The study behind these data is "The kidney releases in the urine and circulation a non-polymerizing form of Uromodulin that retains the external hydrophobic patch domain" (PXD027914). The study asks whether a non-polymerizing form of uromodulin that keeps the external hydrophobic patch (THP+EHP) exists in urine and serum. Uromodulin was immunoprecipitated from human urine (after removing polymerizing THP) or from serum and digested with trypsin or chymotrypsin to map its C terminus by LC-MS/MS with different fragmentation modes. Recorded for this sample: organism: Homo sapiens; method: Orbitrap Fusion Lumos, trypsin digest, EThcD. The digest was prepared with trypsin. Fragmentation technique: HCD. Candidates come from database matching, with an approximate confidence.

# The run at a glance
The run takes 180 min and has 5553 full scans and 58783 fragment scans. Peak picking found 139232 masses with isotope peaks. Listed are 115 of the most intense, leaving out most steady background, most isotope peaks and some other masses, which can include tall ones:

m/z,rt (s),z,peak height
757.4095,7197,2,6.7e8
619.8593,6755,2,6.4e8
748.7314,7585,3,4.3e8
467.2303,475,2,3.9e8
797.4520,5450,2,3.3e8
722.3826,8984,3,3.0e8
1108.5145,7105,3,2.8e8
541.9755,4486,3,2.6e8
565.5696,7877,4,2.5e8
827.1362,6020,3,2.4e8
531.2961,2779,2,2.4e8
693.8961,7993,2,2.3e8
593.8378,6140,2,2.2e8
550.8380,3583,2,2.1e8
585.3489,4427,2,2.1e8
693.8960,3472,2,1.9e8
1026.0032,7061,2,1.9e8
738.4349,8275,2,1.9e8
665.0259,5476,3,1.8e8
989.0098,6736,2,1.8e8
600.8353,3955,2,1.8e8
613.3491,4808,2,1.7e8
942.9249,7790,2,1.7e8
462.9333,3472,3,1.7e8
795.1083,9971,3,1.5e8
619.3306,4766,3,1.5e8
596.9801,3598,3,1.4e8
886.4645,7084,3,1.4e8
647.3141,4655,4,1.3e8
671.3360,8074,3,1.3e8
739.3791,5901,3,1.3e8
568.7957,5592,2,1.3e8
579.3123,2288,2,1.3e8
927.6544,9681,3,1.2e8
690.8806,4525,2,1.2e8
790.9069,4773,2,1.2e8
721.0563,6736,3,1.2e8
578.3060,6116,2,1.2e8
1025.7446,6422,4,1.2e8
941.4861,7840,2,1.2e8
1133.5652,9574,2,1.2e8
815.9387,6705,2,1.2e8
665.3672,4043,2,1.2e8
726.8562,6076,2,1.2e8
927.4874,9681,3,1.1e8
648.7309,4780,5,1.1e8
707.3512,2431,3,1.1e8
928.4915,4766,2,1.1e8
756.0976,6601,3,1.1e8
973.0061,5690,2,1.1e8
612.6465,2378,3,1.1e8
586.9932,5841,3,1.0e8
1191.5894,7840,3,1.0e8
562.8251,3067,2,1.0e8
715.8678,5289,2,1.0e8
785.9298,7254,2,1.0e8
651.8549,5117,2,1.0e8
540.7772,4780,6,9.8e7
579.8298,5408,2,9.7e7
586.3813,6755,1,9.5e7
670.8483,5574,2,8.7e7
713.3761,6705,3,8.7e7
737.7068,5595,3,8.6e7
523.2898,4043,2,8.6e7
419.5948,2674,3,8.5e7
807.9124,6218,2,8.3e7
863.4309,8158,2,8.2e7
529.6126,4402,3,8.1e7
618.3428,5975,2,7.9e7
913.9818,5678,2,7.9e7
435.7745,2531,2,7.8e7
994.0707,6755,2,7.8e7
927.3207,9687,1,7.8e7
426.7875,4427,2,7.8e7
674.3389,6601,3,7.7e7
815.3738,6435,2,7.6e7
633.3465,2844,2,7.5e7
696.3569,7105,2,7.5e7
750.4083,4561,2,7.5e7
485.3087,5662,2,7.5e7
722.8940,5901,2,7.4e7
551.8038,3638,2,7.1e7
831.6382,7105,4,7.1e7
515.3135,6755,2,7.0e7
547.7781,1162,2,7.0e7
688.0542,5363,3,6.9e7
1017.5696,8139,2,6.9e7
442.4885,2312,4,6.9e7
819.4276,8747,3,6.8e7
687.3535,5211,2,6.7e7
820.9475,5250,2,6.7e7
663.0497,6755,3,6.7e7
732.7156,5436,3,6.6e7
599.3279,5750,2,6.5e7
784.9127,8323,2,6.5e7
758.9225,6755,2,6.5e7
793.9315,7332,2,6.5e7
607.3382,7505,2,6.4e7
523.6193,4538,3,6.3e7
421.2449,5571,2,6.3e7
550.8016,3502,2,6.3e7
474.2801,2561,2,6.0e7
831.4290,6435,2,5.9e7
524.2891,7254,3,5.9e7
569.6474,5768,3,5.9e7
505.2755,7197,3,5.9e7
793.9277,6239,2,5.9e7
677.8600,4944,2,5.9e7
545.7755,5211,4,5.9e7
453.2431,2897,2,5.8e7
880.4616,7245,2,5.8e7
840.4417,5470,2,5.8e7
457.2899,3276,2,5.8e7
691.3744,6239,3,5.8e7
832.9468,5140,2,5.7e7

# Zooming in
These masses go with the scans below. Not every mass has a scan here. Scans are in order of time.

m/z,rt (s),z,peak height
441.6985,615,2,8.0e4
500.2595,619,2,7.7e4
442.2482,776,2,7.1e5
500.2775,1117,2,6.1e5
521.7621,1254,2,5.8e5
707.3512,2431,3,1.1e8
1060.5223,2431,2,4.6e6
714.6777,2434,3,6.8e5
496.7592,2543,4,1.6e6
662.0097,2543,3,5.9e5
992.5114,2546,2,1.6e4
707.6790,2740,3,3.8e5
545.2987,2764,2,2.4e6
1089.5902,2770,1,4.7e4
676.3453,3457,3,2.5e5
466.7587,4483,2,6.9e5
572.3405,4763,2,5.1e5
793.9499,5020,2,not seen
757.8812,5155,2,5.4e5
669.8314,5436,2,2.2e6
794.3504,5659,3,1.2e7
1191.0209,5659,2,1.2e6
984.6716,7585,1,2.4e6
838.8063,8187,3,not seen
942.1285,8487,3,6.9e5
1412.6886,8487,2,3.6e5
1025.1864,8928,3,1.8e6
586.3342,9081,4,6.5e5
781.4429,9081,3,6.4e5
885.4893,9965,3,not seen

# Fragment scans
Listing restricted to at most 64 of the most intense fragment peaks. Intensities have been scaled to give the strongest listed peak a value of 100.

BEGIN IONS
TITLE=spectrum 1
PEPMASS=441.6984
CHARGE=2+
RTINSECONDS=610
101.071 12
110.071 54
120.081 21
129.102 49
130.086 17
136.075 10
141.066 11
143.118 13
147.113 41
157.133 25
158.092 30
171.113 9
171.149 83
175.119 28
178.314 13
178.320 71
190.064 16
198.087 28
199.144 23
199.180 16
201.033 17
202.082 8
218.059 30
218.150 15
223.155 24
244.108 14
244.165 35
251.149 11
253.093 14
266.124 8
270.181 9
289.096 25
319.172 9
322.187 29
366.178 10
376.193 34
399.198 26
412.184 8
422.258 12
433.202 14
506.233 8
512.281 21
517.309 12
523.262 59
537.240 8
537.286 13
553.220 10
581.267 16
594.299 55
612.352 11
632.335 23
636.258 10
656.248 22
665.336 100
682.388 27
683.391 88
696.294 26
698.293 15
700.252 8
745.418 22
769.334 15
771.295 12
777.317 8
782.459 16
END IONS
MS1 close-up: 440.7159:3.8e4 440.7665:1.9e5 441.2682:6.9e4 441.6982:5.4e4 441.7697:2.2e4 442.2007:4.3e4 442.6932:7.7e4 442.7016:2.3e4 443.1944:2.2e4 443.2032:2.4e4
Identified fragments: y1 +R = 175.119, y3 +GS = 319.172, y4 +G = 376.193, y5 +F = 523.262, y6 +A = 594.299, y7 +A = 665.336, b2 +GC[Carbamidomethyl] = 218.059, b3 +A = 289.096, y1-17 = 158.092, y5-17 = 506.233, a2 = 190.064, internal GGS = 202.082, F immonium = 120.081
Call: GC[Carbamidomethyl]AAFGGSR
Assignment confidence: 99%
Apparently also in the isolation window: VVAVLHDK, charge 2, m/z 440.77; its peaks: y1 = 147.113, b2 = 199.144, b3 = 270.181, y3 = 399.198, y4 = 512.281, y6 = 682.388

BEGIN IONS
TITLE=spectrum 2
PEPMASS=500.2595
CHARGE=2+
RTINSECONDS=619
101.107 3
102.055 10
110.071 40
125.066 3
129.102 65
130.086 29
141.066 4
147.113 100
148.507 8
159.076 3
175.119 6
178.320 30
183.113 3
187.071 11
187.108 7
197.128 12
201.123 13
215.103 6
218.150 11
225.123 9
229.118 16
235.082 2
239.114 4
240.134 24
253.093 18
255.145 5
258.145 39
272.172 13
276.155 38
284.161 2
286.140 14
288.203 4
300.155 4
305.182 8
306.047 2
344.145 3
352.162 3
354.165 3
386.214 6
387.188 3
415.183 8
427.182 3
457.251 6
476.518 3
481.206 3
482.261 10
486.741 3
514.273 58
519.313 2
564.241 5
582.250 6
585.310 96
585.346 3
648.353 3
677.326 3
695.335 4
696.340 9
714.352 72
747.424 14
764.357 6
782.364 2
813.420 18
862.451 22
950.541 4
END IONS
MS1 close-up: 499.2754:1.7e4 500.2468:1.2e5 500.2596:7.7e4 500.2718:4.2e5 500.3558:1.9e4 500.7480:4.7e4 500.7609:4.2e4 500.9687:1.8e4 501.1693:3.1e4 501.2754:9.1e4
Identified fragments: y1 +K = 147.113, y2 +A = 218.150, y3 +S = 305.182, y5 +TL = 519.313, y6 +E = 648.353, y7 +V = 747.424, y8 +D = 862.451, b2 +HD = 253.093, b3 +V = 352.162, b4 +E = 481.206, b5 +T = 582.250, b6 +L = 695.335, b7 +S = 782.364, y1-18 = 129.102, y1-17 = 130.086, y2-17 = 201.123, b2-18 = 235.082, b5-18 = 564.241, b6-18 = 677.326, b7-18 = 764.357, internal DVE = 344.145, K immonium = 101.107, E immonium = 102.055, H immonium = 110.071
Call: HDVETLSAK
Assignment confidence: 99%

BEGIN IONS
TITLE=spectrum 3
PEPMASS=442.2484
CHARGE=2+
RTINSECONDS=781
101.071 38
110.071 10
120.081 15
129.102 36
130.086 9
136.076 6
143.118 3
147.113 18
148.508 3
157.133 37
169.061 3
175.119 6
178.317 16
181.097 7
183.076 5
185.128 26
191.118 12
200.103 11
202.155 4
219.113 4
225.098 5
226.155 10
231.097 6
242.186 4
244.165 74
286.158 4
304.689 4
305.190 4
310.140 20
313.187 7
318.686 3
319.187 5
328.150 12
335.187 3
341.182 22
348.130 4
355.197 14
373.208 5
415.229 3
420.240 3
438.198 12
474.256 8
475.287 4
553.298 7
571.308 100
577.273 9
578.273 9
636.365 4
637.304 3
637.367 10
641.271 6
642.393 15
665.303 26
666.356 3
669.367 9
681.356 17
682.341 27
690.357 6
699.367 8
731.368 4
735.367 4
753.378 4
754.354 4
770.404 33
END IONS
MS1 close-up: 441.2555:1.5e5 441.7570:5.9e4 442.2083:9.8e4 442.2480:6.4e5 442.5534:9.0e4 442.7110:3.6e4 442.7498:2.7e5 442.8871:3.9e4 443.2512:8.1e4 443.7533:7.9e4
Identified fragments: y1 +K = 147.113, y2 +P = 244.165, y3 +E = 373.208, y4 +T = 474.256, y5 +P = 571.308, y5^2 = 286.158, y6 +Q = 699.367, y7 +A = 770.404, b2 +IA = 185.128, b3 +Q = 313.187, y1-18 = 129.102, y1-17 = 130.086, y2-18 = 226.155, y3-18 = 355.197, y5-18 = 553.298, y6-18 = 681.356, y6-17 = 682.341, y6-18^2 = 341.182, y7-17 = 753.378, a2 = 157.133, internal AQ = 200.103, internal TE = 231.097, internal PTE-18 = 310.140, internal PTE = 328.150, Q immonium = 101.071
Call: IAQPTEPK
Assignment confidence: 99%

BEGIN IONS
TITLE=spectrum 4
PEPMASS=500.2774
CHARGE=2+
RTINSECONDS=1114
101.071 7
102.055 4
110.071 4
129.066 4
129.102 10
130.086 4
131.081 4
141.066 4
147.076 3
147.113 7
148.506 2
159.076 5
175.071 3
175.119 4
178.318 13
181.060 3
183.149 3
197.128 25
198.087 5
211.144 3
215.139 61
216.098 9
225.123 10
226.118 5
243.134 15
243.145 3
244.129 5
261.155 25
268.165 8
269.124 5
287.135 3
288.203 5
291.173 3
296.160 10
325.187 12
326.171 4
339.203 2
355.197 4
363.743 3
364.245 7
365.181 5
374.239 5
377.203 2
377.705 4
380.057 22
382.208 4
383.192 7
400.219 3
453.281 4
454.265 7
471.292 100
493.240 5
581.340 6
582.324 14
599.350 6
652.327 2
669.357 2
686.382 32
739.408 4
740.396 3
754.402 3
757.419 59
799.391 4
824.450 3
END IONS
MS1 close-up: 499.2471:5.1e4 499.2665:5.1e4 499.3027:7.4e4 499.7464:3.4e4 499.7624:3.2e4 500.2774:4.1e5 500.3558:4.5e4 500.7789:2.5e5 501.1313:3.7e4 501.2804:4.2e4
Identified fragments: y1 +K = 147.113, y2 +N = 261.155, y3 +L = 374.239, y4 +P = 471.292, y5 +Q = 599.350, y6 +S = 686.382, y7 +A = 757.419, b2 +EL = 243.134, y1-18 = 129.102, y1-17 = 130.086, y2-18 = 243.145, y2-17 = 244.129, y4-18 = 453.281, y4-17 = 454.265, y5-17 = 582.324, y6-17 = 669.357, y7-17 = 740.396, b2-18 = 225.123, b3-18 = 296.160, b4-18 = 383.192, a1 = 102.055, a2 = 215.139, internal AS-28 = 131.081, internal AS-18 = 141.066, internal AS = 159.076, internal PL-28 = 183.149, internal SQ-18 = 198.087, internal PL = 211.144, internal SQ = 216.098, internal QP = 226.118, internal ASQ-18 = 269.124, internal ASQ = 287.135, internal PLN = 325.187, internal QPL = 339.203, internal LASQ = 400.219, Q immonium = 101.071
Call: ELASQPLNK
Assignment confidence: 99%

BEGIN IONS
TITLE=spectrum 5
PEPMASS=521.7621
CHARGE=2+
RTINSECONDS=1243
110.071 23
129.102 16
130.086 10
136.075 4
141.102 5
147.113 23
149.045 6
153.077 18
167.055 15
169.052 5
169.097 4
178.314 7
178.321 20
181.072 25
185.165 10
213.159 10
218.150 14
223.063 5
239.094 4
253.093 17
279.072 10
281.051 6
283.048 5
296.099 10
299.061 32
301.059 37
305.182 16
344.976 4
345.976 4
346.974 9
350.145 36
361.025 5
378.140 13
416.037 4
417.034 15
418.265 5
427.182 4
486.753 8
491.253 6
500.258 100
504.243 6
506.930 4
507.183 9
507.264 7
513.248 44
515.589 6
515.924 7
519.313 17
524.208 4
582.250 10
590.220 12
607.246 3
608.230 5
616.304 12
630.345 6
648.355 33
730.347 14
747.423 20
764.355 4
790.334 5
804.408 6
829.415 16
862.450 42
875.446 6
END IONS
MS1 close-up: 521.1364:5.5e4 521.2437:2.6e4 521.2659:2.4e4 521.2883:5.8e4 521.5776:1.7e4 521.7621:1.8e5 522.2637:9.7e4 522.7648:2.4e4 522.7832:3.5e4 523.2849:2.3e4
Against scan 2, this peptide measures about 43.01 Da heavier. Shared peaks include scan 2's y1, y2, y3, y5, y6, y7 and y8. Shifted by that mass: that scan's b2 to 296.099, b4 to 524.208.
Identified fragments: y1 +K = 147.113, y2 +A = 218.150, y3 +S = 305.182, y4 +L = 418.265, y5 +T = 519.313, y6 +E = 648.355, y7 +V = 747.423, y8 +D = 862.450, b1 +[Carbamyl]-H = 181.072, b2 +D = 296.099, b4 +VE = 524.208, y1-18 = 129.102, y1-17 = 130.086, y6-18 = 630.345, b5-18 = 607.246, a1 = 153.077, precursor-17^2 = 513.248, H immonium = 110.071
Call: [Carbamyl]-HDVETLSAK
Assignment confidence: 90%

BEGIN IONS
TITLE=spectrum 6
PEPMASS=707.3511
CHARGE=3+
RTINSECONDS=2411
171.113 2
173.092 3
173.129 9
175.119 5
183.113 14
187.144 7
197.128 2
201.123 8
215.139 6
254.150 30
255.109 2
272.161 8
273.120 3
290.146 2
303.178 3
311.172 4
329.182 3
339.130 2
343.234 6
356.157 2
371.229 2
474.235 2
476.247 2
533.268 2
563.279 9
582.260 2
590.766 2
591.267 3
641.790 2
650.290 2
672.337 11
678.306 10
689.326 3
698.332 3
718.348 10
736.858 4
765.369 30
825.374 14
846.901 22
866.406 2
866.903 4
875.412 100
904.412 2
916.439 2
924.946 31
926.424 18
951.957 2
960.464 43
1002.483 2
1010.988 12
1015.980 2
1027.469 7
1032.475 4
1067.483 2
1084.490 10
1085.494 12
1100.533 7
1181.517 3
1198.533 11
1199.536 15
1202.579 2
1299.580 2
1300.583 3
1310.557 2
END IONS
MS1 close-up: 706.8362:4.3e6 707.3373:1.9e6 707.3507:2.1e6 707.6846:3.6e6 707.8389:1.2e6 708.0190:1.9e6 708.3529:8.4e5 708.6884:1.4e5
Identified fragments: y1 +R = 175.119, y3 +AG = 303.178, y5 +TE = 533.268, y7 +NA = 718.348, y9 +AD = 904.412, y11 +PV = 1100.533, y13^2 +SR = 672.337, y14^2 +E = 736.858, y15^2 +G = 765.369, y16^2 +Y = 846.901, y17^2 +G = 875.412, y18^2 +V = 924.946, y19^2 +A = 960.464, y20^2 +T = 1010.988, b2 +VT = 201.123, b3 +A = 272.161, b4 +V = 371.229, y17-18^2 = 866.406, y17-17^2 = 866.903, y18-17^2 = 916.439, y19-17^2 = 951.957, b2-18 = 183.113, b3-18 = 254.150, a2 = 173.129, a4 = 343.234, internal AV = 171.113, internal TA = 173.092, internal PV = 197.128
Call: VTAVGYGESRPVADNATEAGR
Assignment confidence: 99%
Apparently also in the isolation window: LTNGTTFDSSVDR, charge 2, m/z 706.84; its peaks: b2 = 215.139, y2 = 290.146, b3 = 329.182, y4 = 476.247, y5 = 563.279, y6 = 678.306, y7 = 825.374, y8 = 926.424, y9 = 1027.469, y10 = 1084.490, y11 = 1198.533, y12 = 1299.580

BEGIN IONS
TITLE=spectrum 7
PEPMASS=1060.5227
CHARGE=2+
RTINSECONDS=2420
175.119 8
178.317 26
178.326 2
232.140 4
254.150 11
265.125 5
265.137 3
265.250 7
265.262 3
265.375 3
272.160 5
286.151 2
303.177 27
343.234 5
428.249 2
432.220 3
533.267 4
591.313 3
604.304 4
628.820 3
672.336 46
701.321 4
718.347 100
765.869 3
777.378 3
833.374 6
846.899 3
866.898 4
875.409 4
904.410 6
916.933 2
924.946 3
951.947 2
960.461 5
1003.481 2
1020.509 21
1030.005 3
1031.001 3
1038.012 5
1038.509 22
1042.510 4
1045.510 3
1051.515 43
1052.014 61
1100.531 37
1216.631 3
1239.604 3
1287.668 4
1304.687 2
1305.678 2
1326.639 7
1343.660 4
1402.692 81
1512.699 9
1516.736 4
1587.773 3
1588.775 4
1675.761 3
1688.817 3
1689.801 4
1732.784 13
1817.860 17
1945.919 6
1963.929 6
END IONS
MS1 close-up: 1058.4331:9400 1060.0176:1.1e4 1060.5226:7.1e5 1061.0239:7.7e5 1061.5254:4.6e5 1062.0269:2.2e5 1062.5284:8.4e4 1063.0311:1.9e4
The same neutral mass as scan 6, in a different charge state and at about the same time. Recurring here: that scan's y7, y9, y11, y13^2, y16^2, y17^2, y18^2 and y19^2.
Identified fragments: y1 +R = 175.119, y2 +G = 232.140, y3 +A = 303.177, y4 +E = 432.220, y5 +T = 533.267, y6 +A = 604.304, y7 +N = 718.347, y8 +D = 833.374, y9 +A = 904.410, y10 +V = 1003.481, y11 +P = 1100.531, y12^2 +R = 628.820, y13 +S = 1343.660, y13^2 = 672.336, y16^2 +YGE = 846.899, y17^2 +G = 875.409, y18^2 +V = 924.946, y19^2 +A = 960.461, b3 +VTA = 272.160, b5 +VG = 428.249, b6 +Y = 591.313, b8 +GE = 777.378, b10 +SR = 1020.509, b12 +PV = 1216.631, b13 +A = 1287.668, b14 +D = 1402.692, b15 +N = 1516.736, b16 +A = 1587.773, b17 +T = 1688.817, b18 +E = 1817.860, b20 +AG = 1945.919, y3-17 = 286.151, y7-17 = 701.321, y12-17 = 1239.604, y13-17 = 1326.639, y15-17 = 1512.699, y16-17 = 1675.761, y17-17 = 1732.784, y17-17^2 = 866.898, y19-17^2 = 951.947, b3-18 = 254.150, precursor-18^2 = 1051.515, precursor-17^2 = 1052.014, b16 M+1 = 1588.775
Call: VTAVGYGESRPVADNATEAGR
Assignment confidence: 99%

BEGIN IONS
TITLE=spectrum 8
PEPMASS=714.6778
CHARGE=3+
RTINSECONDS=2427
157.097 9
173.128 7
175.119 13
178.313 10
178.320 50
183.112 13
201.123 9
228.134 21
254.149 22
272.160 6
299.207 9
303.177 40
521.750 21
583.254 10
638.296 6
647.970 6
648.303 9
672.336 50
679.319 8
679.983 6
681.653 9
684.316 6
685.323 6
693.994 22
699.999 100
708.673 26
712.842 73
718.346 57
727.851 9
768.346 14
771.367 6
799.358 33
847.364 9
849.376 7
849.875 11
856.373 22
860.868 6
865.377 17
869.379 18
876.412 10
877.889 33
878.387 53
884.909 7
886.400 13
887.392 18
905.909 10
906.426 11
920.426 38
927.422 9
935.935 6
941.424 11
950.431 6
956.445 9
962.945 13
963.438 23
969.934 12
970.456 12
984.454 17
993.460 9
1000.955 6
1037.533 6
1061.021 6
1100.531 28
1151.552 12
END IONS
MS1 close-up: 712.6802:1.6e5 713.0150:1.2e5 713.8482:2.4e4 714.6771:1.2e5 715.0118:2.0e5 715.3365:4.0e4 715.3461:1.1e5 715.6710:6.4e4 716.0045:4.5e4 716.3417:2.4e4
Identified fragments: y1 +R = 175.119, y3 +AG = 303.177, y7 = 718.346, y11 = 1100.531, y13^2 +SR = 672.336, y18^2 = 935.935, y19^3 +A = 647.970, y20^3 +T = 681.653, b2 +VT = 201.123, b3 +A = 272.160, b8 = 799.358, b10^2 +SR = 521.750, b14^2 = 712.842, b18^2 = 920.426, b20^2 +AG = 984.454, y9-17 = 887.392, y16-17^2 = 849.376, y17-17^2 = 877.889, y18-17^2 = 927.422, y19-17^2 = 962.945, b2-18 = 183.112, b3-18 = 254.149, a2 = 173.128, a8 = 771.367, precursor-18^3 = 708.673, internal VG = 157.097, internal AVG = 228.134, y19^3 M+1 = 648.303, y16-17^2 M+1 = 849.875, y17-17^2 M+1 = 878.387, y19-17^2 M+1 = 963.438
Call: VTAVGYGESRPVADNATEAGR plus a sodium ion in place of a proton (+21.982 Da), site not determined
Assignment confidence: 40%

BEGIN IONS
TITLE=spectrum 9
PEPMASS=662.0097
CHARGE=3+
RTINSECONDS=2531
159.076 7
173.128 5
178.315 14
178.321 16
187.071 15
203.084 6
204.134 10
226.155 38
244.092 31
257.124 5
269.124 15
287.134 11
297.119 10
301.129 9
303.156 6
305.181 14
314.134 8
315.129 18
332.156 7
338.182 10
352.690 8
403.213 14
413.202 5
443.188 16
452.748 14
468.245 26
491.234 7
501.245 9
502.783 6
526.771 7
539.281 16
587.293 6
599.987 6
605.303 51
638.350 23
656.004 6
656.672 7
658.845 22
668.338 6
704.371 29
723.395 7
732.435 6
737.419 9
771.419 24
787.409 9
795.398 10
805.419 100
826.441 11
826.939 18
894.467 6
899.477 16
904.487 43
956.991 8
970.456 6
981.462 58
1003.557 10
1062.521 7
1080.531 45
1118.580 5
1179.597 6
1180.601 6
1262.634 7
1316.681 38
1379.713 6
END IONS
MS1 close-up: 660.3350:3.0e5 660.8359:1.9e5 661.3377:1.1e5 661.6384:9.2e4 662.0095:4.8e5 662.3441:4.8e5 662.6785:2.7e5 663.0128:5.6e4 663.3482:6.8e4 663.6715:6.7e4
Identified fragments: y2 +GK = 204.134, y3 +T = 305.181, y4 +Y = 468.245, y5 +H = 605.303, y5^2 = 303.156, y6 +V = 704.371, y6^2 = 352.690, y7 +T = 805.419, y7^2 = 403.213, y8 +V = 904.487, y8^2 = 452.748, y9 +V = 1003.557, y10 +D = 1118.580, y12 +PT = 1316.681, y12^2 = 658.845, y14^2 +PK = 771.419, y17^2 +GAQ = 899.477, y17^3 = 599.987, y18^2 +D = 956.991, b2 +AD = 187.071, b3 +G = 244.092, b4 +A = 315.129, b5 +Q = 443.188, b7 +PK = 668.338, b10 +PTD = 981.462, b10^2 = 491.234, b11 +V = 1080.531, b12 +V = 1179.597, b14 +TV = 1379.713, y5-18 = 587.293, y7-18 = 787.409, y15-18^2 = 826.441, y15-17^2 = 826.939, b4-18 = 297.119, b11-18 = 1062.521, b13-18 = 1262.634, a2 = 159.076, a4 = 287.134, precursor-18^3 = 656.004, internal PK = 226.155, internal GAQ = 257.124, internal HY = 301.129, internal PTD = 314.134, internal TVH = 338.182, internal PTDV = 413.202, internal TVHY = 501.245, internal PKPTD = 539.281, internal PKPTDV = 638.350, b12 M+1 = 1180.601
Call: ADGAQPKPTDVVTVHYTGK
Assignment confidence: 99%

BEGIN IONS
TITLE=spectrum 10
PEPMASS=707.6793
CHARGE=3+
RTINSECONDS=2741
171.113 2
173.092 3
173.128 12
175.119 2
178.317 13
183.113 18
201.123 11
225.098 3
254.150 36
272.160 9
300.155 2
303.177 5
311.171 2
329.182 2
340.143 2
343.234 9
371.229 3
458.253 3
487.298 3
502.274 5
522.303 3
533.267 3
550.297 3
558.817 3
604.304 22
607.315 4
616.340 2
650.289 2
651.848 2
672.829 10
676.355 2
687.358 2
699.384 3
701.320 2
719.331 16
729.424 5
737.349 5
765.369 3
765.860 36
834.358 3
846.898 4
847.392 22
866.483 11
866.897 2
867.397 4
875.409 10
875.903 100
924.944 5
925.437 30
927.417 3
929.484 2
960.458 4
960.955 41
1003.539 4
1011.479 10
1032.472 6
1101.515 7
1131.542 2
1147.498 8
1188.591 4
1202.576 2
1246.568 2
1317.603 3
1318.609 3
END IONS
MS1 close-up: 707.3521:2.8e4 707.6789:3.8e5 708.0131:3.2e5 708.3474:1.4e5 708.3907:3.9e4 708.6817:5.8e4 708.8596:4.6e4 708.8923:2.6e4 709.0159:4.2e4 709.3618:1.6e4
Relative to scan 6, the neutral mass is about 0.98 Da heavier. The peaks in common include scan 6's b2, b3, b4, y1, y3 and y5. Shifted by that mass, divided by the ion's charge: scan 6's y7 to 719.331, y11 to 1101.515, y13^2 to 672.829, y14^2 to 737.349, y15^2 to 765.860.
Identified fragments: y1 +R = 175.119, y3 +AG = 303.177, y5 +TE = 533.267, y6 +A = 604.304, y7 +N[Deamidated] = 719.331, y8 +D = 834.358, y11 +PVA = 1101.515, y13^2 +SR = 672.829, y14^2 +E = 737.349, y15^2 +G = 765.860, y16^2 +Y = 847.392, y17^2 +G = 875.903, y18^2 +V = 925.437, y19^2 +A = 960.955, y20^2 +T = 1011.479, b2 +VT = 201.123, b3 +A = 272.160, b4 +V = 371.229, y7-18 = 701.320, y17-18^2 = 866.897, y17-17^2 = 867.397, b2-18 = 183.113, b3-18 = 254.150, a2 = 173.128, a4 = 343.234, internal AV = 171.113, internal TA = 173.092, internal TAVG = 329.182
Call: VTAVGYGESRPVADN[Deamidated]ATEAGR
Assignment confidence: 99%

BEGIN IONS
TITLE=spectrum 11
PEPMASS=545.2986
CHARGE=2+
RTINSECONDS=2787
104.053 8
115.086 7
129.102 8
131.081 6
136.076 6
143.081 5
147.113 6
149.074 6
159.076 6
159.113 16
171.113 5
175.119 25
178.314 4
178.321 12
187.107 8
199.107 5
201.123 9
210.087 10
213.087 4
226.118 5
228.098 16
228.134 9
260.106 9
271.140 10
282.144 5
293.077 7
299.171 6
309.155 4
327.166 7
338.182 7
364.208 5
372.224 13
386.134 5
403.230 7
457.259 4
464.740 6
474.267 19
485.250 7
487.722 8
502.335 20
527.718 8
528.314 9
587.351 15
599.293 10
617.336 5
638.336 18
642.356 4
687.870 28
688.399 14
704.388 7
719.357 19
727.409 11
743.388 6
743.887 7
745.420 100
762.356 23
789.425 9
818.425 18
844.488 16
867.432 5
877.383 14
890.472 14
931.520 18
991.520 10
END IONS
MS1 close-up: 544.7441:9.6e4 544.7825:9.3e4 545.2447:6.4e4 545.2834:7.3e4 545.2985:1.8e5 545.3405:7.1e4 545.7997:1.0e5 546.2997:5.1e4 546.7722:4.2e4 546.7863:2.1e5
Identified fragments: y1 +R = 175.119, y3 +ID = 403.230, y4 +A = 474.267, y5 +L = 587.351, y6 +T = 688.399, y7 +G = 745.420, y8 +V = 844.488, y9 +S = 931.520, b2 +GT = 159.076, y7-18 = 727.409, y7-18^2 = 364.208, y9-18^2 = 457.259, b3-18 = 228.098, b4-18 = 327.166, a2 = 131.081
Call: GTSVGTLAIDR
Assignment confidence: 99%

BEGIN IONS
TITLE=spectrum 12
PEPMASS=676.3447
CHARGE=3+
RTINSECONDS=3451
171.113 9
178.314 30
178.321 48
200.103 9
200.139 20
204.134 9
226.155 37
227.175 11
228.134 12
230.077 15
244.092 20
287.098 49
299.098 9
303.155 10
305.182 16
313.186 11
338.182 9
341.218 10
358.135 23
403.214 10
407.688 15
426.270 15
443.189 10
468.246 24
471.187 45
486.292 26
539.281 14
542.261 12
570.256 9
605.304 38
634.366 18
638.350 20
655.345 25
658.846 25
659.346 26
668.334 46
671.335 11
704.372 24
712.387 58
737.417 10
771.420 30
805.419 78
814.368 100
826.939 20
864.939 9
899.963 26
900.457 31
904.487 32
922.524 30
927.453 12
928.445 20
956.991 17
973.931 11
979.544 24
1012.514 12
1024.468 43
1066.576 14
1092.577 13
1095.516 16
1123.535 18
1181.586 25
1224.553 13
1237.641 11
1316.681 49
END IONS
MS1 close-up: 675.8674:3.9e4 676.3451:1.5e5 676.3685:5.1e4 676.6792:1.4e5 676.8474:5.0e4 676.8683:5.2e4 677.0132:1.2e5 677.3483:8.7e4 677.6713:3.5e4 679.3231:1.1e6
Relative to scan 9, this peptide measures about 43.01 Da heavier. Recurring here: scan 9's y6, y7, y7^2, y8, y12, y12^2, y14^2 and y18^2. Shifted by that mass: that scan's b2 to 230.077, b3 to 287.098, b4 to 358.135, b10 to 1024.468, b11 to 1123.535.
Identified fragments: y2 +GK = 204.134, y3 +T = 305.182, y4 +Y = 468.246, y5 +H = 605.304, y5^2 = 303.155, y6 +V = 704.372, y7 +T = 805.419, y7^2 = 403.214, y8 +V = 904.487, y12 = 1316.681, y12^2 = 658.846, y14^2 +PK = 771.420, y18^2 = 956.991, b2 +[Carbamyl]-AD = 230.077, b3 +G = 287.098, b4 +A = 358.135, b10 = 1024.468, b11 +V = 1123.535, y15-17^2 = 826.939, internal DGA = 244.092, internal TVH = 338.182, internal PKPTD = 539.281, internal PKPTDV = 638.350, y12^2 M+1 = 659.346
Call: [Carbamyl]-ADGAQPKPTDVVTVHYTGK
Assignment confidence: 85%

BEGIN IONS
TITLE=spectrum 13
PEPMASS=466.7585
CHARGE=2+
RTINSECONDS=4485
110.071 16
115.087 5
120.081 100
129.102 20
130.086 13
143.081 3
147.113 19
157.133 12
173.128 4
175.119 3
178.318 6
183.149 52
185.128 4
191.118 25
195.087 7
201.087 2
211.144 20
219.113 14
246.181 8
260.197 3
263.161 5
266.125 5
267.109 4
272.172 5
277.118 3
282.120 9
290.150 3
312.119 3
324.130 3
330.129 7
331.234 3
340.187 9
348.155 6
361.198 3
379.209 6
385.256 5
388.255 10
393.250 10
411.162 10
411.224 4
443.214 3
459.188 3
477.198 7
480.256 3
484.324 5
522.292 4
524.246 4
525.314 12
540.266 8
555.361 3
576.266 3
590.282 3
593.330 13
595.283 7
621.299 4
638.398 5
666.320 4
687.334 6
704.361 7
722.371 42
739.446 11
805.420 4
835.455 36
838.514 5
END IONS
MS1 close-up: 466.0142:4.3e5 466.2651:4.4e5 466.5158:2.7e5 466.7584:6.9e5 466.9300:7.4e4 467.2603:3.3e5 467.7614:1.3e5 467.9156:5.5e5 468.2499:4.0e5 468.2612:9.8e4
Identified fragments: y1 +K = 147.113, y2 +V = 246.181, y3 +F = 393.250, y4 +E = 522.292, y5 +A = 593.330, y6 +E = 722.371, y7 +L = 835.455, b2 +PL = 211.144, b3 +E = 340.187, b4 +A = 411.224, b5 +E = 540.266, b6 +F = 687.334, y1-18 = 129.102, y1-17 = 130.086, y6-18 = 704.361, a2 = 183.149, internal EA = 201.087, internal EF = 277.118, internal EAE-18 = 312.119, internal EAE = 330.129, internal AEF = 348.155, internal LEAE = 443.214, internal EAEF = 477.198, F immonium = 120.081
Call: PLEAEFVK
Assignment confidence: 99%

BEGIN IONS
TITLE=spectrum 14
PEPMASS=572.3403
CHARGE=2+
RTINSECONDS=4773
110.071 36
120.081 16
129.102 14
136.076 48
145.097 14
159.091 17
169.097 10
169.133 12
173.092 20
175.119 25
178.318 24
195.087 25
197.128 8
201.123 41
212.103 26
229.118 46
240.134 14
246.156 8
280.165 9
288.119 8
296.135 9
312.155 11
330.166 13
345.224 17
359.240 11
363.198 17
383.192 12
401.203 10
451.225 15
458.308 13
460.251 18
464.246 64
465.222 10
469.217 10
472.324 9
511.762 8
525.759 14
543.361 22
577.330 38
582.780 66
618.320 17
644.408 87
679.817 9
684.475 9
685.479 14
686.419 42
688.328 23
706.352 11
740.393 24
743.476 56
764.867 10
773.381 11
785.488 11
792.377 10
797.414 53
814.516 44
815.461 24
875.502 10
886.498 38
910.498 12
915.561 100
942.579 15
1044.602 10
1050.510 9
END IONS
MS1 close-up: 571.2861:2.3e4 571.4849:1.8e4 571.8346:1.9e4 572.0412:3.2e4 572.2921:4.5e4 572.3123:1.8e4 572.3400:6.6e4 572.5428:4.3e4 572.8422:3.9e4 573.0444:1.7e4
Identified fragments: y1 +R = 175.119, y2 +A = 246.156, y3 +L = 359.240, y4 +L = 472.324, y5 +A = 543.361, y6 +T = 644.408, y7 +V = 743.476, y8 +A = 814.516, y9 +T = 915.561, y10 +E = 1044.602, b2 +VE = 229.118, b3 +T = 330.166, b4 +A = 401.203, b3-18 = 312.155, b4-18 = 383.192, a2 = 201.123
Call: VETAVTALLAR
Assignment confidence: 99%
Apparently also in the isolation window: HGTPSRDWLNPNLGYITTSR, charge 4, m/z 572.04; its peaks: b2 = 195.087, b3 = 296.135, y3 = 363.198, y4 = 464.246, y5 = 577.330, y6 = 740.393, y7 = 797.414, y8 = 910.498, b9 = 1050.510

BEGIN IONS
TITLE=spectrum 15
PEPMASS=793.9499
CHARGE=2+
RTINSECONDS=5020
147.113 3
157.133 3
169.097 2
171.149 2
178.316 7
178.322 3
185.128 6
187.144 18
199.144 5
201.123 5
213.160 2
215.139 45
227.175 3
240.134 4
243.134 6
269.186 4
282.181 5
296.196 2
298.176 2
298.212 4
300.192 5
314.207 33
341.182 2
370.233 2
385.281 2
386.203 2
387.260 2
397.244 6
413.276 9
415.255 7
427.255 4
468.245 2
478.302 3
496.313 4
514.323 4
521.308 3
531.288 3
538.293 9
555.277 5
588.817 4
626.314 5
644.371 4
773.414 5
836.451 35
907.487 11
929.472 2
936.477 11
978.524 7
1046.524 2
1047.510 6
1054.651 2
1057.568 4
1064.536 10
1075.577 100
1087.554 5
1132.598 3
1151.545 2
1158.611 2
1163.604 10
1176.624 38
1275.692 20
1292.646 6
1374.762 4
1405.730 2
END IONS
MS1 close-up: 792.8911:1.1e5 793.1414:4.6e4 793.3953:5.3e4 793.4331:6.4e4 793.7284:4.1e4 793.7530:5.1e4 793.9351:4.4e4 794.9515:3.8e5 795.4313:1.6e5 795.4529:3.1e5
Identified fragments: no assignments
Call: no confident match

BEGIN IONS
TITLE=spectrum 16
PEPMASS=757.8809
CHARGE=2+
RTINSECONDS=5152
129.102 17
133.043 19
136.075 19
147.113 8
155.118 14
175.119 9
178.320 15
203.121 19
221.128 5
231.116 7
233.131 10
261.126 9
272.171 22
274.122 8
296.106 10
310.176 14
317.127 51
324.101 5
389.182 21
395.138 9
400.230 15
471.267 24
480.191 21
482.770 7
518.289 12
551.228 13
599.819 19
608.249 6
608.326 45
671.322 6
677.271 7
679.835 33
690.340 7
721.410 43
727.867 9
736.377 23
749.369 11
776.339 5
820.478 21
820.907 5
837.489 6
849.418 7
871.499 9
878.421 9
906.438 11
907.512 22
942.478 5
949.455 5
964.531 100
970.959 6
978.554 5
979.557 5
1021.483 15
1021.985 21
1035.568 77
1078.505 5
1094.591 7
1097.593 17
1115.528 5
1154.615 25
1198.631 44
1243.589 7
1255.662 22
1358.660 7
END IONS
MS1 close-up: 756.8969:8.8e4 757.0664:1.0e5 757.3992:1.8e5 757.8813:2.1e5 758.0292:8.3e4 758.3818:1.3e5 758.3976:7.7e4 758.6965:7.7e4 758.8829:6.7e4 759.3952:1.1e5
Identified fragments: y1 +R = 175.119, y2 +P = 272.171, y3 +Q = 400.230, y4 +A = 471.267, y5 +H = 608.326, y6 +L = 721.410, y7 +V = 820.478, y8 +S = 907.512, y9 +G = 964.531, y9^2 = 482.770, y10 +A = 1035.568, y10^2 = 518.289, y11 +Y = 1198.631, y11^2 = 599.819, y12 +C[Carbamidomethyl] = 1358.660, y12^2 = 679.835, b2 +[Carbamyl]-LC[Carbamidomethyl] = 317.127, b3 +Y = 480.191, b4 +A = 551.228, b5 +G = 608.249, b10 = 1115.528, b11 +Q = 1243.589, y12-17^2 = 671.322, b6-18 = 677.271, b7-18 = 776.339, a1 = 129.102, precursor-17^2 = 749.369, internal C[Carbamidomethyl]Y-28 = 296.106, internal C[Carbamidomethyl]Y = 324.101, internal C[Carbamidomethyl]YA = 395.138, C(cam) immonium = 133.043, Y immonium = 136.075
Call: [Carbamyl]-LC[Carbamidomethyl]YAGSVLHAQPR
Assignment confidence: 85%

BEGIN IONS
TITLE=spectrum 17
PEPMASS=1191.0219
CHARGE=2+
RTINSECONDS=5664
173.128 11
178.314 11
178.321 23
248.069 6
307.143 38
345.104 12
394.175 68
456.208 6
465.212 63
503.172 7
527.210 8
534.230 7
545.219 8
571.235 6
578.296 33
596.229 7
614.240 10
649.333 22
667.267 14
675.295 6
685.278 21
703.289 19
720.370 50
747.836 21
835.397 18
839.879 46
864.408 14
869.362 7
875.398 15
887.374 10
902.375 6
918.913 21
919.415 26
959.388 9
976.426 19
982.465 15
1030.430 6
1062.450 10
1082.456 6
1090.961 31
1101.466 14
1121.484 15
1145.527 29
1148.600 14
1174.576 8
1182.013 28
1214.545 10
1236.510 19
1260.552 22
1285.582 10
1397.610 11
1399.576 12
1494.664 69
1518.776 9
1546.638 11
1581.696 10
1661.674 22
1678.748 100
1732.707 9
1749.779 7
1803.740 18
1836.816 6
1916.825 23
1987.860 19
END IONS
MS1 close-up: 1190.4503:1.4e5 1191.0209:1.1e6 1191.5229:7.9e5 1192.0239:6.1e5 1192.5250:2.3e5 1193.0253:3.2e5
Identified fragments: y2 +C[Carbamidomethyl]K = 307.143, y3 +S = 394.175, y4 +A = 465.212, y5 +L = 578.296, y6 +A = 649.333, y7 +A = 720.370, y8 +D = 835.397, y9 +F = 982.465, y10 +Y = 1145.527, y11 +D = 1260.552, y12 +H = 1397.610, y13 +P = 1494.664, y13^2 = 747.836, y14 +S = 1581.696, y15 +P = 1678.748, y15^2 = 839.879, y16 +A = 1749.779, y16^2 = 875.398, y17 +S = 1836.816, y17^2 = 918.913, y18^2 +D = 976.426, y20^2 +GD = 1062.450, y21^2 +G = 1090.961, b6 = 545.219, b8 +SA = 703.289, b10 +PS = 887.374, b12 +PH = 1121.484, b13 +D = 1236.510, b14 +Y = 1399.576, b15 +F = 1546.638, b16 +D = 1661.674, b17 +A = 1732.707, b18 +A = 1803.740, b18^2 = 902.375, b19 +L = 1916.825, b20 +A = 1987.860, y21-17^2 = 1082.456, b6-18 = 527.210, b7-18 = 614.240, b8-18 = 685.278, b10-18 = 869.362, a2 = 173.128, a8 = 675.295, precursor-18^2 = 1182.013, internal SC[Carbamidomethyl] = 248.069, internal GGDD = 345.104, internal PSPHD = 534.230, y17^2 M+1 = 919.415
Call: SLGGDDSAPSPHDYFDAALASC[Carbamidomethyl]K
Assignment confidence: 99%

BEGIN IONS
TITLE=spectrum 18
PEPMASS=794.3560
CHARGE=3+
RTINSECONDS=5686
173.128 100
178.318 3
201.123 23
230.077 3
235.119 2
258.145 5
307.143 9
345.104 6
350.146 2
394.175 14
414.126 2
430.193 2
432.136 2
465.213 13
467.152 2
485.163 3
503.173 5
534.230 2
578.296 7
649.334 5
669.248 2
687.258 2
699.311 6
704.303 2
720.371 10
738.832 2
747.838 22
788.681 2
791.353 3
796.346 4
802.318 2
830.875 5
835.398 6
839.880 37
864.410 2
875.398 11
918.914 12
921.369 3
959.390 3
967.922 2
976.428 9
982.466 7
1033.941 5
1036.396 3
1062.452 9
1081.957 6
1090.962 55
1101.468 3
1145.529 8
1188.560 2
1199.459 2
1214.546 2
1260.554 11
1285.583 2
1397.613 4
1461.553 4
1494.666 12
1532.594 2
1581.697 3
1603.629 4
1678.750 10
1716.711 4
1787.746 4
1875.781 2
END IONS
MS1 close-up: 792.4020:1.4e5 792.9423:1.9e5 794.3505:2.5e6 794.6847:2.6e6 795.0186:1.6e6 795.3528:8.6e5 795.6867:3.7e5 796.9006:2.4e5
Same neutral mass as scan 17, at another charge and at about the same time. Recurring here: scan 17's y14, y15, y15^2, y16^2, y17^2, y18^2, y20^2 and y21^2.
Identified fragments: y2 +C[Carbamidomethyl]K = 307.143, y3 +S = 394.175, y4 +A = 465.213, y5 +L = 578.296, y6 +A = 649.334, y7 +A = 720.371, y8 +D = 835.398, y9 +F = 982.466, y10 +Y = 1145.529, y11 +D = 1260.554, y12 +H = 1397.613, y12^2 = 699.311, y13 +P = 1494.666, y13^2 = 747.838, y14 +S = 1581.697, y14^2 = 791.353, y15 +P = 1678.750, y15^2 = 839.880, y16^2 +A = 875.398, y17^2 +S = 918.914, y18^2 +D = 976.428, y19^2 +D = 1033.941, y20^2 +G = 1062.452, y21^2 +G = 1090.962, b2 +SL = 201.123, b3 +G = 258.145, b5 +GD = 430.193, y13-18^2 = 738.832, y15-18^2 = 830.875, y18-17^2 = 967.922, y21-18^2 = 1081.957, a2 = 173.128, precursor-17^3 = 788.681, internal GGD = 230.077, internal PH = 235.119, internal GGDD = 345.104, internal PHD = 350.146, internal PSPHD = 534.230
Call: SLGGDDSAPSPHDYFDAALASC[Carbamidomethyl]K
Assignment confidence: 90%

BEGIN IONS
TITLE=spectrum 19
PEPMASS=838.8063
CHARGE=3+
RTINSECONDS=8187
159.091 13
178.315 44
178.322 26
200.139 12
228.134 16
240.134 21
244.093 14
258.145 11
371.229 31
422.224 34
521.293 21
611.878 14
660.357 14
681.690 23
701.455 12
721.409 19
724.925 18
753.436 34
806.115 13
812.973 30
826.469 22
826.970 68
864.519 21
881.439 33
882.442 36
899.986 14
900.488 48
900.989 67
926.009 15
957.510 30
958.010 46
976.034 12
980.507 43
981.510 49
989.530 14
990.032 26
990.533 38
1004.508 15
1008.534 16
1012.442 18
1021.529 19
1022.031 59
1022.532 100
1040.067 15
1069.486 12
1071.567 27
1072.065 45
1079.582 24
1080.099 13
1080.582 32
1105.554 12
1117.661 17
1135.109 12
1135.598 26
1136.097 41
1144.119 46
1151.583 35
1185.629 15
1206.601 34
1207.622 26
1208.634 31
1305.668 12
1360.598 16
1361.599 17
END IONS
Identified fragments: y7 = 701.455, y8 +Y = 864.519, y11 +GPV = 1117.661, y20^2 = 1144.119, y2-18 = 200.139, y20-18^2 = 1135.109, y20-17^2 = 1135.598, W immonium = 159.091, y20-17^2 M+1 = 1136.097
Call: VKEIVDRLEWEGPVYVISAIAK
Assignment confidence: 60%
Apparently also in the isolation window: LIDRPIRPLFPEGFM[Oxidation]NEVQVVC[Carbamidomethyl]TVVSTSK, charge 4, m/z 837.70; its peaks: y4 = 422.224, y5 = 521.293, y7 = 721.409, y8 = 881.439, y9 = 980.507, y10 = 1079.582

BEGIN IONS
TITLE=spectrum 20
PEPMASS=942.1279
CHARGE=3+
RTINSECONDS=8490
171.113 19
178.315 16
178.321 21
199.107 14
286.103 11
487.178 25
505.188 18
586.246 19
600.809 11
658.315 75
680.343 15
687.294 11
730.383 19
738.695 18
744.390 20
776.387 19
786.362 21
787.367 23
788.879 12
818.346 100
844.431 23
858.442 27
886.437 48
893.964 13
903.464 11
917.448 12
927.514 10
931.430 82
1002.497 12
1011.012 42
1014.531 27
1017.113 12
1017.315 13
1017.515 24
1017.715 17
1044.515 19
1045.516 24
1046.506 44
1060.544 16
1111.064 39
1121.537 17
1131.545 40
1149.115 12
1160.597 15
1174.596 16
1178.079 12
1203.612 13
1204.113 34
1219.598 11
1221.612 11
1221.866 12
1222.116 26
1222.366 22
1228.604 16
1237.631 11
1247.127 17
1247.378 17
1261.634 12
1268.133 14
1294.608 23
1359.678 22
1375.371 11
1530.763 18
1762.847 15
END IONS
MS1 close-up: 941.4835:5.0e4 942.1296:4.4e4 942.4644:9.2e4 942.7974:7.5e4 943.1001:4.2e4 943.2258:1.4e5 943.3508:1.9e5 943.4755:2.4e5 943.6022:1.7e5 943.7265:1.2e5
Identified fragments: y5 = 658.315, y6 +C[Carbamidomethyl] = 818.346, y7 +I = 931.430, y8 +I = 1044.515, y9 +S = 1131.545, y10 +Y = 1294.608, y16^2 = 1011.012, y17^2 +V = 1060.544, y18^2 +T = 1111.064, y19^2 +V = 1160.597, y20^2 +S = 1204.113, b5 = 505.188, b10 = 1045.516, b14 = 1530.763, y16-17^2 = 1002.497, b3-18 = 286.103, b5-18 = 487.178, b6-18 = 586.246, b7-18 = 687.294, b8-18 = 786.362, b16-18 = 1762.847, a10 = 1017.515
Call: [Acetyl]-SSSNSVTVQILDKEYSIIC[Carbamidomethyl]PQEER
Assignment confidence: 99%

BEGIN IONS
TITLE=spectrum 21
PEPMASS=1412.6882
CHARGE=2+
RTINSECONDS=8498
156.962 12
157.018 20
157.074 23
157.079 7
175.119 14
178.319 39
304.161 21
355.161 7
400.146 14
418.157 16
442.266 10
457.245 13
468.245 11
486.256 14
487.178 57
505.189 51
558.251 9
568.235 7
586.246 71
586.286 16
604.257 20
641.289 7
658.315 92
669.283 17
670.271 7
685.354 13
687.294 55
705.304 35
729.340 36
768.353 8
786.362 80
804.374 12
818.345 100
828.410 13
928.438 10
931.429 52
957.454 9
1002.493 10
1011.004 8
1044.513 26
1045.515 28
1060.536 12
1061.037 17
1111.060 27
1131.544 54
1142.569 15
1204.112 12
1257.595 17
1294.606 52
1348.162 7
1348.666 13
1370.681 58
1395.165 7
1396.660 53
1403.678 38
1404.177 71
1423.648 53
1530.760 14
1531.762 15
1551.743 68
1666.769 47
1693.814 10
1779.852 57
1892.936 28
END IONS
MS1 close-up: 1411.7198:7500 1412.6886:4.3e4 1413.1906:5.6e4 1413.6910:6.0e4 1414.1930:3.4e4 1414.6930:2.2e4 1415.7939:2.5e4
The same neutral mass as scan 20, at another charge and at about the same time. Recurring here: that scan's y7, y8, y9, y10, y16^2, y17^2, y18^2 and y20^2.
Identified fragments: y1 +R = 175.119, y2 +E = 304.161, y5 +PQE = 658.315, y6 +C[Carbamidomethyl] = 818.345, y7 +I = 931.429, y8 +I = 1044.513, y9 +S = 1131.544, y10 +Y = 1294.606, y11 +E = 1423.648, y12 +K = 1551.743, y13 +D = 1666.769, y14 +L = 1779.852, y15 +I = 1892.936, y16^2 +Q = 1011.004, y17^2 +V = 1060.536, y18^2 +T = 1111.060, y20^2 +SV = 1204.112, y23^2 +SSN = 1348.162, b4 = 418.157, b5 +S = 505.189, b6 +V = 604.257, b7 +T = 705.304, b8 +V = 804.374, b10 +QI = 1045.515, b14 = 1530.760, b15 +Y = 1693.814, y5-17 = 641.289, y16-17^2 = 1002.493, b4-18 = 400.146, b5-18 = 487.178, b6-18 = 586.246, b7-18 = 687.294, b8-18 = 786.362, precursor-18^2 = 1403.678, precursor-17^2 = 1404.177, internal PQE = 355.161, internal TVQI = 442.266, internal LDKE = 486.256, y17^2 M+1 = 1061.037, y23^2 M+1 = 1348.666, b14 M+1 = 1531.762
Call: [Acetyl]-SSSNSVTVQILDKEYSIIC[Carbamidomethyl]PQEER
Assignment confidence: 99%

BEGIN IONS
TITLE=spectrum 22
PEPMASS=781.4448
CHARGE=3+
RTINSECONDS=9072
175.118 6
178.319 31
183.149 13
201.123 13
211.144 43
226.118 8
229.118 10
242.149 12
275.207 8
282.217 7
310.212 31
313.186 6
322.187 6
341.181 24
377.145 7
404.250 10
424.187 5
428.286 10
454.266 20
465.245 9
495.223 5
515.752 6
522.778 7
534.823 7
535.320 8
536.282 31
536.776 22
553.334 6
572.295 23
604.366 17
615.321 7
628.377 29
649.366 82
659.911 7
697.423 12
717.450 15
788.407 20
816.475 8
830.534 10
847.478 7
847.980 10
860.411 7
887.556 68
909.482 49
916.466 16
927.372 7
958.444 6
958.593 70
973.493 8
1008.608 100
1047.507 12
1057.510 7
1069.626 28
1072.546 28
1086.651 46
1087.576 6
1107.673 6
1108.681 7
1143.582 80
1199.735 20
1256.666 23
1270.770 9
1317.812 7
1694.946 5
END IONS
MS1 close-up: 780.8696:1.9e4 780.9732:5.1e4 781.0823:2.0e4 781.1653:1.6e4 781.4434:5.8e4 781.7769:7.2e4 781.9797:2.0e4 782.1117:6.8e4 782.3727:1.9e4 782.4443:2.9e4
Identified fragments: y2 +KK = 275.207, y3 +E = 404.250, y5 +TV = 604.366, y6 +L = 717.450, y7 +L = 830.534, y8 +G = 887.556, y9 +A = 958.593, y10 +Q = 1086.651, y11 +I = 1199.735, y12 +A = 1270.770, y15^2 +PYY = 847.478, b2 +DL = 229.118, b4 +VH = 465.245, b5 +A = 536.282, b6 +I = 649.366, b8 +PY = 909.482, b9 +Y = 1072.546, b9^2 = 536.776, b10 +A = 1143.582, b10^2 = 572.295, b11 +I = 1256.666, y10-17 = 1069.626, y10-18^2 = 534.823, y10-17^2 = 535.320, a2 = 201.123, internal IP-28 = 183.149, internal IP = 211.144, internal IQ = 242.149, internal AIQ = 313.186, internal HAI = 322.187, internal PYY = 424.187, internal PYYA = 495.223, y15^2 M+1 = 847.980
Call: DLVHAIPYYAIQAGLLTVEKK
Assignment confidence: 99%

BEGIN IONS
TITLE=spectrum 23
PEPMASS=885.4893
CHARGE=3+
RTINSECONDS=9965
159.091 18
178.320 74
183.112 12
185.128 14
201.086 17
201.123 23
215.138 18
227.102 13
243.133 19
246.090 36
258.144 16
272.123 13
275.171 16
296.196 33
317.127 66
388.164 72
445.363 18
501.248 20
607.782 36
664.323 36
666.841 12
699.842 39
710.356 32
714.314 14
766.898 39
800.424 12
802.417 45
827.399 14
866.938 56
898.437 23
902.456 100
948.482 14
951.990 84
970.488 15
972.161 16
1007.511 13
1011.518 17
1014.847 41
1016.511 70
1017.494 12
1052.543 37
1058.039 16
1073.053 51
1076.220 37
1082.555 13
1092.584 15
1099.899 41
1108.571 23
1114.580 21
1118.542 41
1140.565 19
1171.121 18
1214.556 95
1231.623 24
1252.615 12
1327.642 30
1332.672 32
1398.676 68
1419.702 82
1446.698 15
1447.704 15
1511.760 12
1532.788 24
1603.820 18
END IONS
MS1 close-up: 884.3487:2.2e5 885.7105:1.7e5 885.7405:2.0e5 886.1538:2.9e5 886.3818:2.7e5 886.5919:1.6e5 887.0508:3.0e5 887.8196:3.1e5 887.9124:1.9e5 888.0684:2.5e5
Identified fragments: y9 = 1108.571, y11 +SG = 1252.615, y13 +GH = 1446.698, y19^2 = 1058.039, y20^2 +L = 1114.580, y21^2 +L = 1171.121, b2 +VT = 201.123, b2-18 = 183.112, b3-18 = 296.196, W immonium = 159.091, y13 M+1 = 1447.704
Call: VTILLEELLALGHSGAEYDAWLIK
Assignment confidence: 90%

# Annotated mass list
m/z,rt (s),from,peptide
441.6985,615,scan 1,GC[Carbamidomethyl]AAFGGSR
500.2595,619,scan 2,HDVETLSAK
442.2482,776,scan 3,IAQPTEPK
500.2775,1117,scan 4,ELASQPLNK
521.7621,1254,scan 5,[Carbamyl]-HDVETLSAK
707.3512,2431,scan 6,VTAVGYGESRPVADNATEAGR
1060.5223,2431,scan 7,VTAVGYGESRPVADNATEAGR
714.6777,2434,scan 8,VTAVGYGESRPVADNATEAGR + a sodium ion in place of a proton (+21.982 Da) (site open) (only a guess)
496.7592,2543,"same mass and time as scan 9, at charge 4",ADGAQPKPTDVVTVHYTGK
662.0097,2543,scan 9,ADGAQPKPTDVVTVHYTGK
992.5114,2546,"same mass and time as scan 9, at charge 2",ADGAQPKPTDVVTVHYTGK
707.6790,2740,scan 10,VTAVGYGESRPVADN[Deamidated]ATEAGR
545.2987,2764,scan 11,GTSVGTLAIDR
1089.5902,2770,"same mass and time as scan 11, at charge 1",GTSVGTLAIDR
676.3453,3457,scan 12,[Carbamyl]-ADGAQPKPTDVVTVHYTGK
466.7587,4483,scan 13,PLEAEFVK
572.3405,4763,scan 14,VETAVTALLAR
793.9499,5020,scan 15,unknown
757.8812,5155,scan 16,[Carbamyl]-LC[Carbamidomethyl]YAGSVLHAQPR
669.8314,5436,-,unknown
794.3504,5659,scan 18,SLGGDDSAPSPHDYFDAALASC[Carbamidomethyl]K
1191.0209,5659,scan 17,SLGGDDSAPSPHDYFDAALASC[Carbamidomethyl]K
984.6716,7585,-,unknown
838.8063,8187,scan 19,VKEIVDRLEWEGPVYVISAIAK (uncertain)
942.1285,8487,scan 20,[Acetyl]-SSSNSVTVQILDKEYSIIC[Carbamidomethyl]PQEER
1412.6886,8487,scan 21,[Acetyl]-SSSNSVTVQILDKEYSIIC[Carbamidomethyl]PQEER
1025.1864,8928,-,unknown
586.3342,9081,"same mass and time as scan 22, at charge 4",DLVHAIPYYAIQAGLLTVEKK
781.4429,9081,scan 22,DLVHAIPYYAIQAGLLTVEKK
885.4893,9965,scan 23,VTILLEELLALGHSGAEYDAWLIK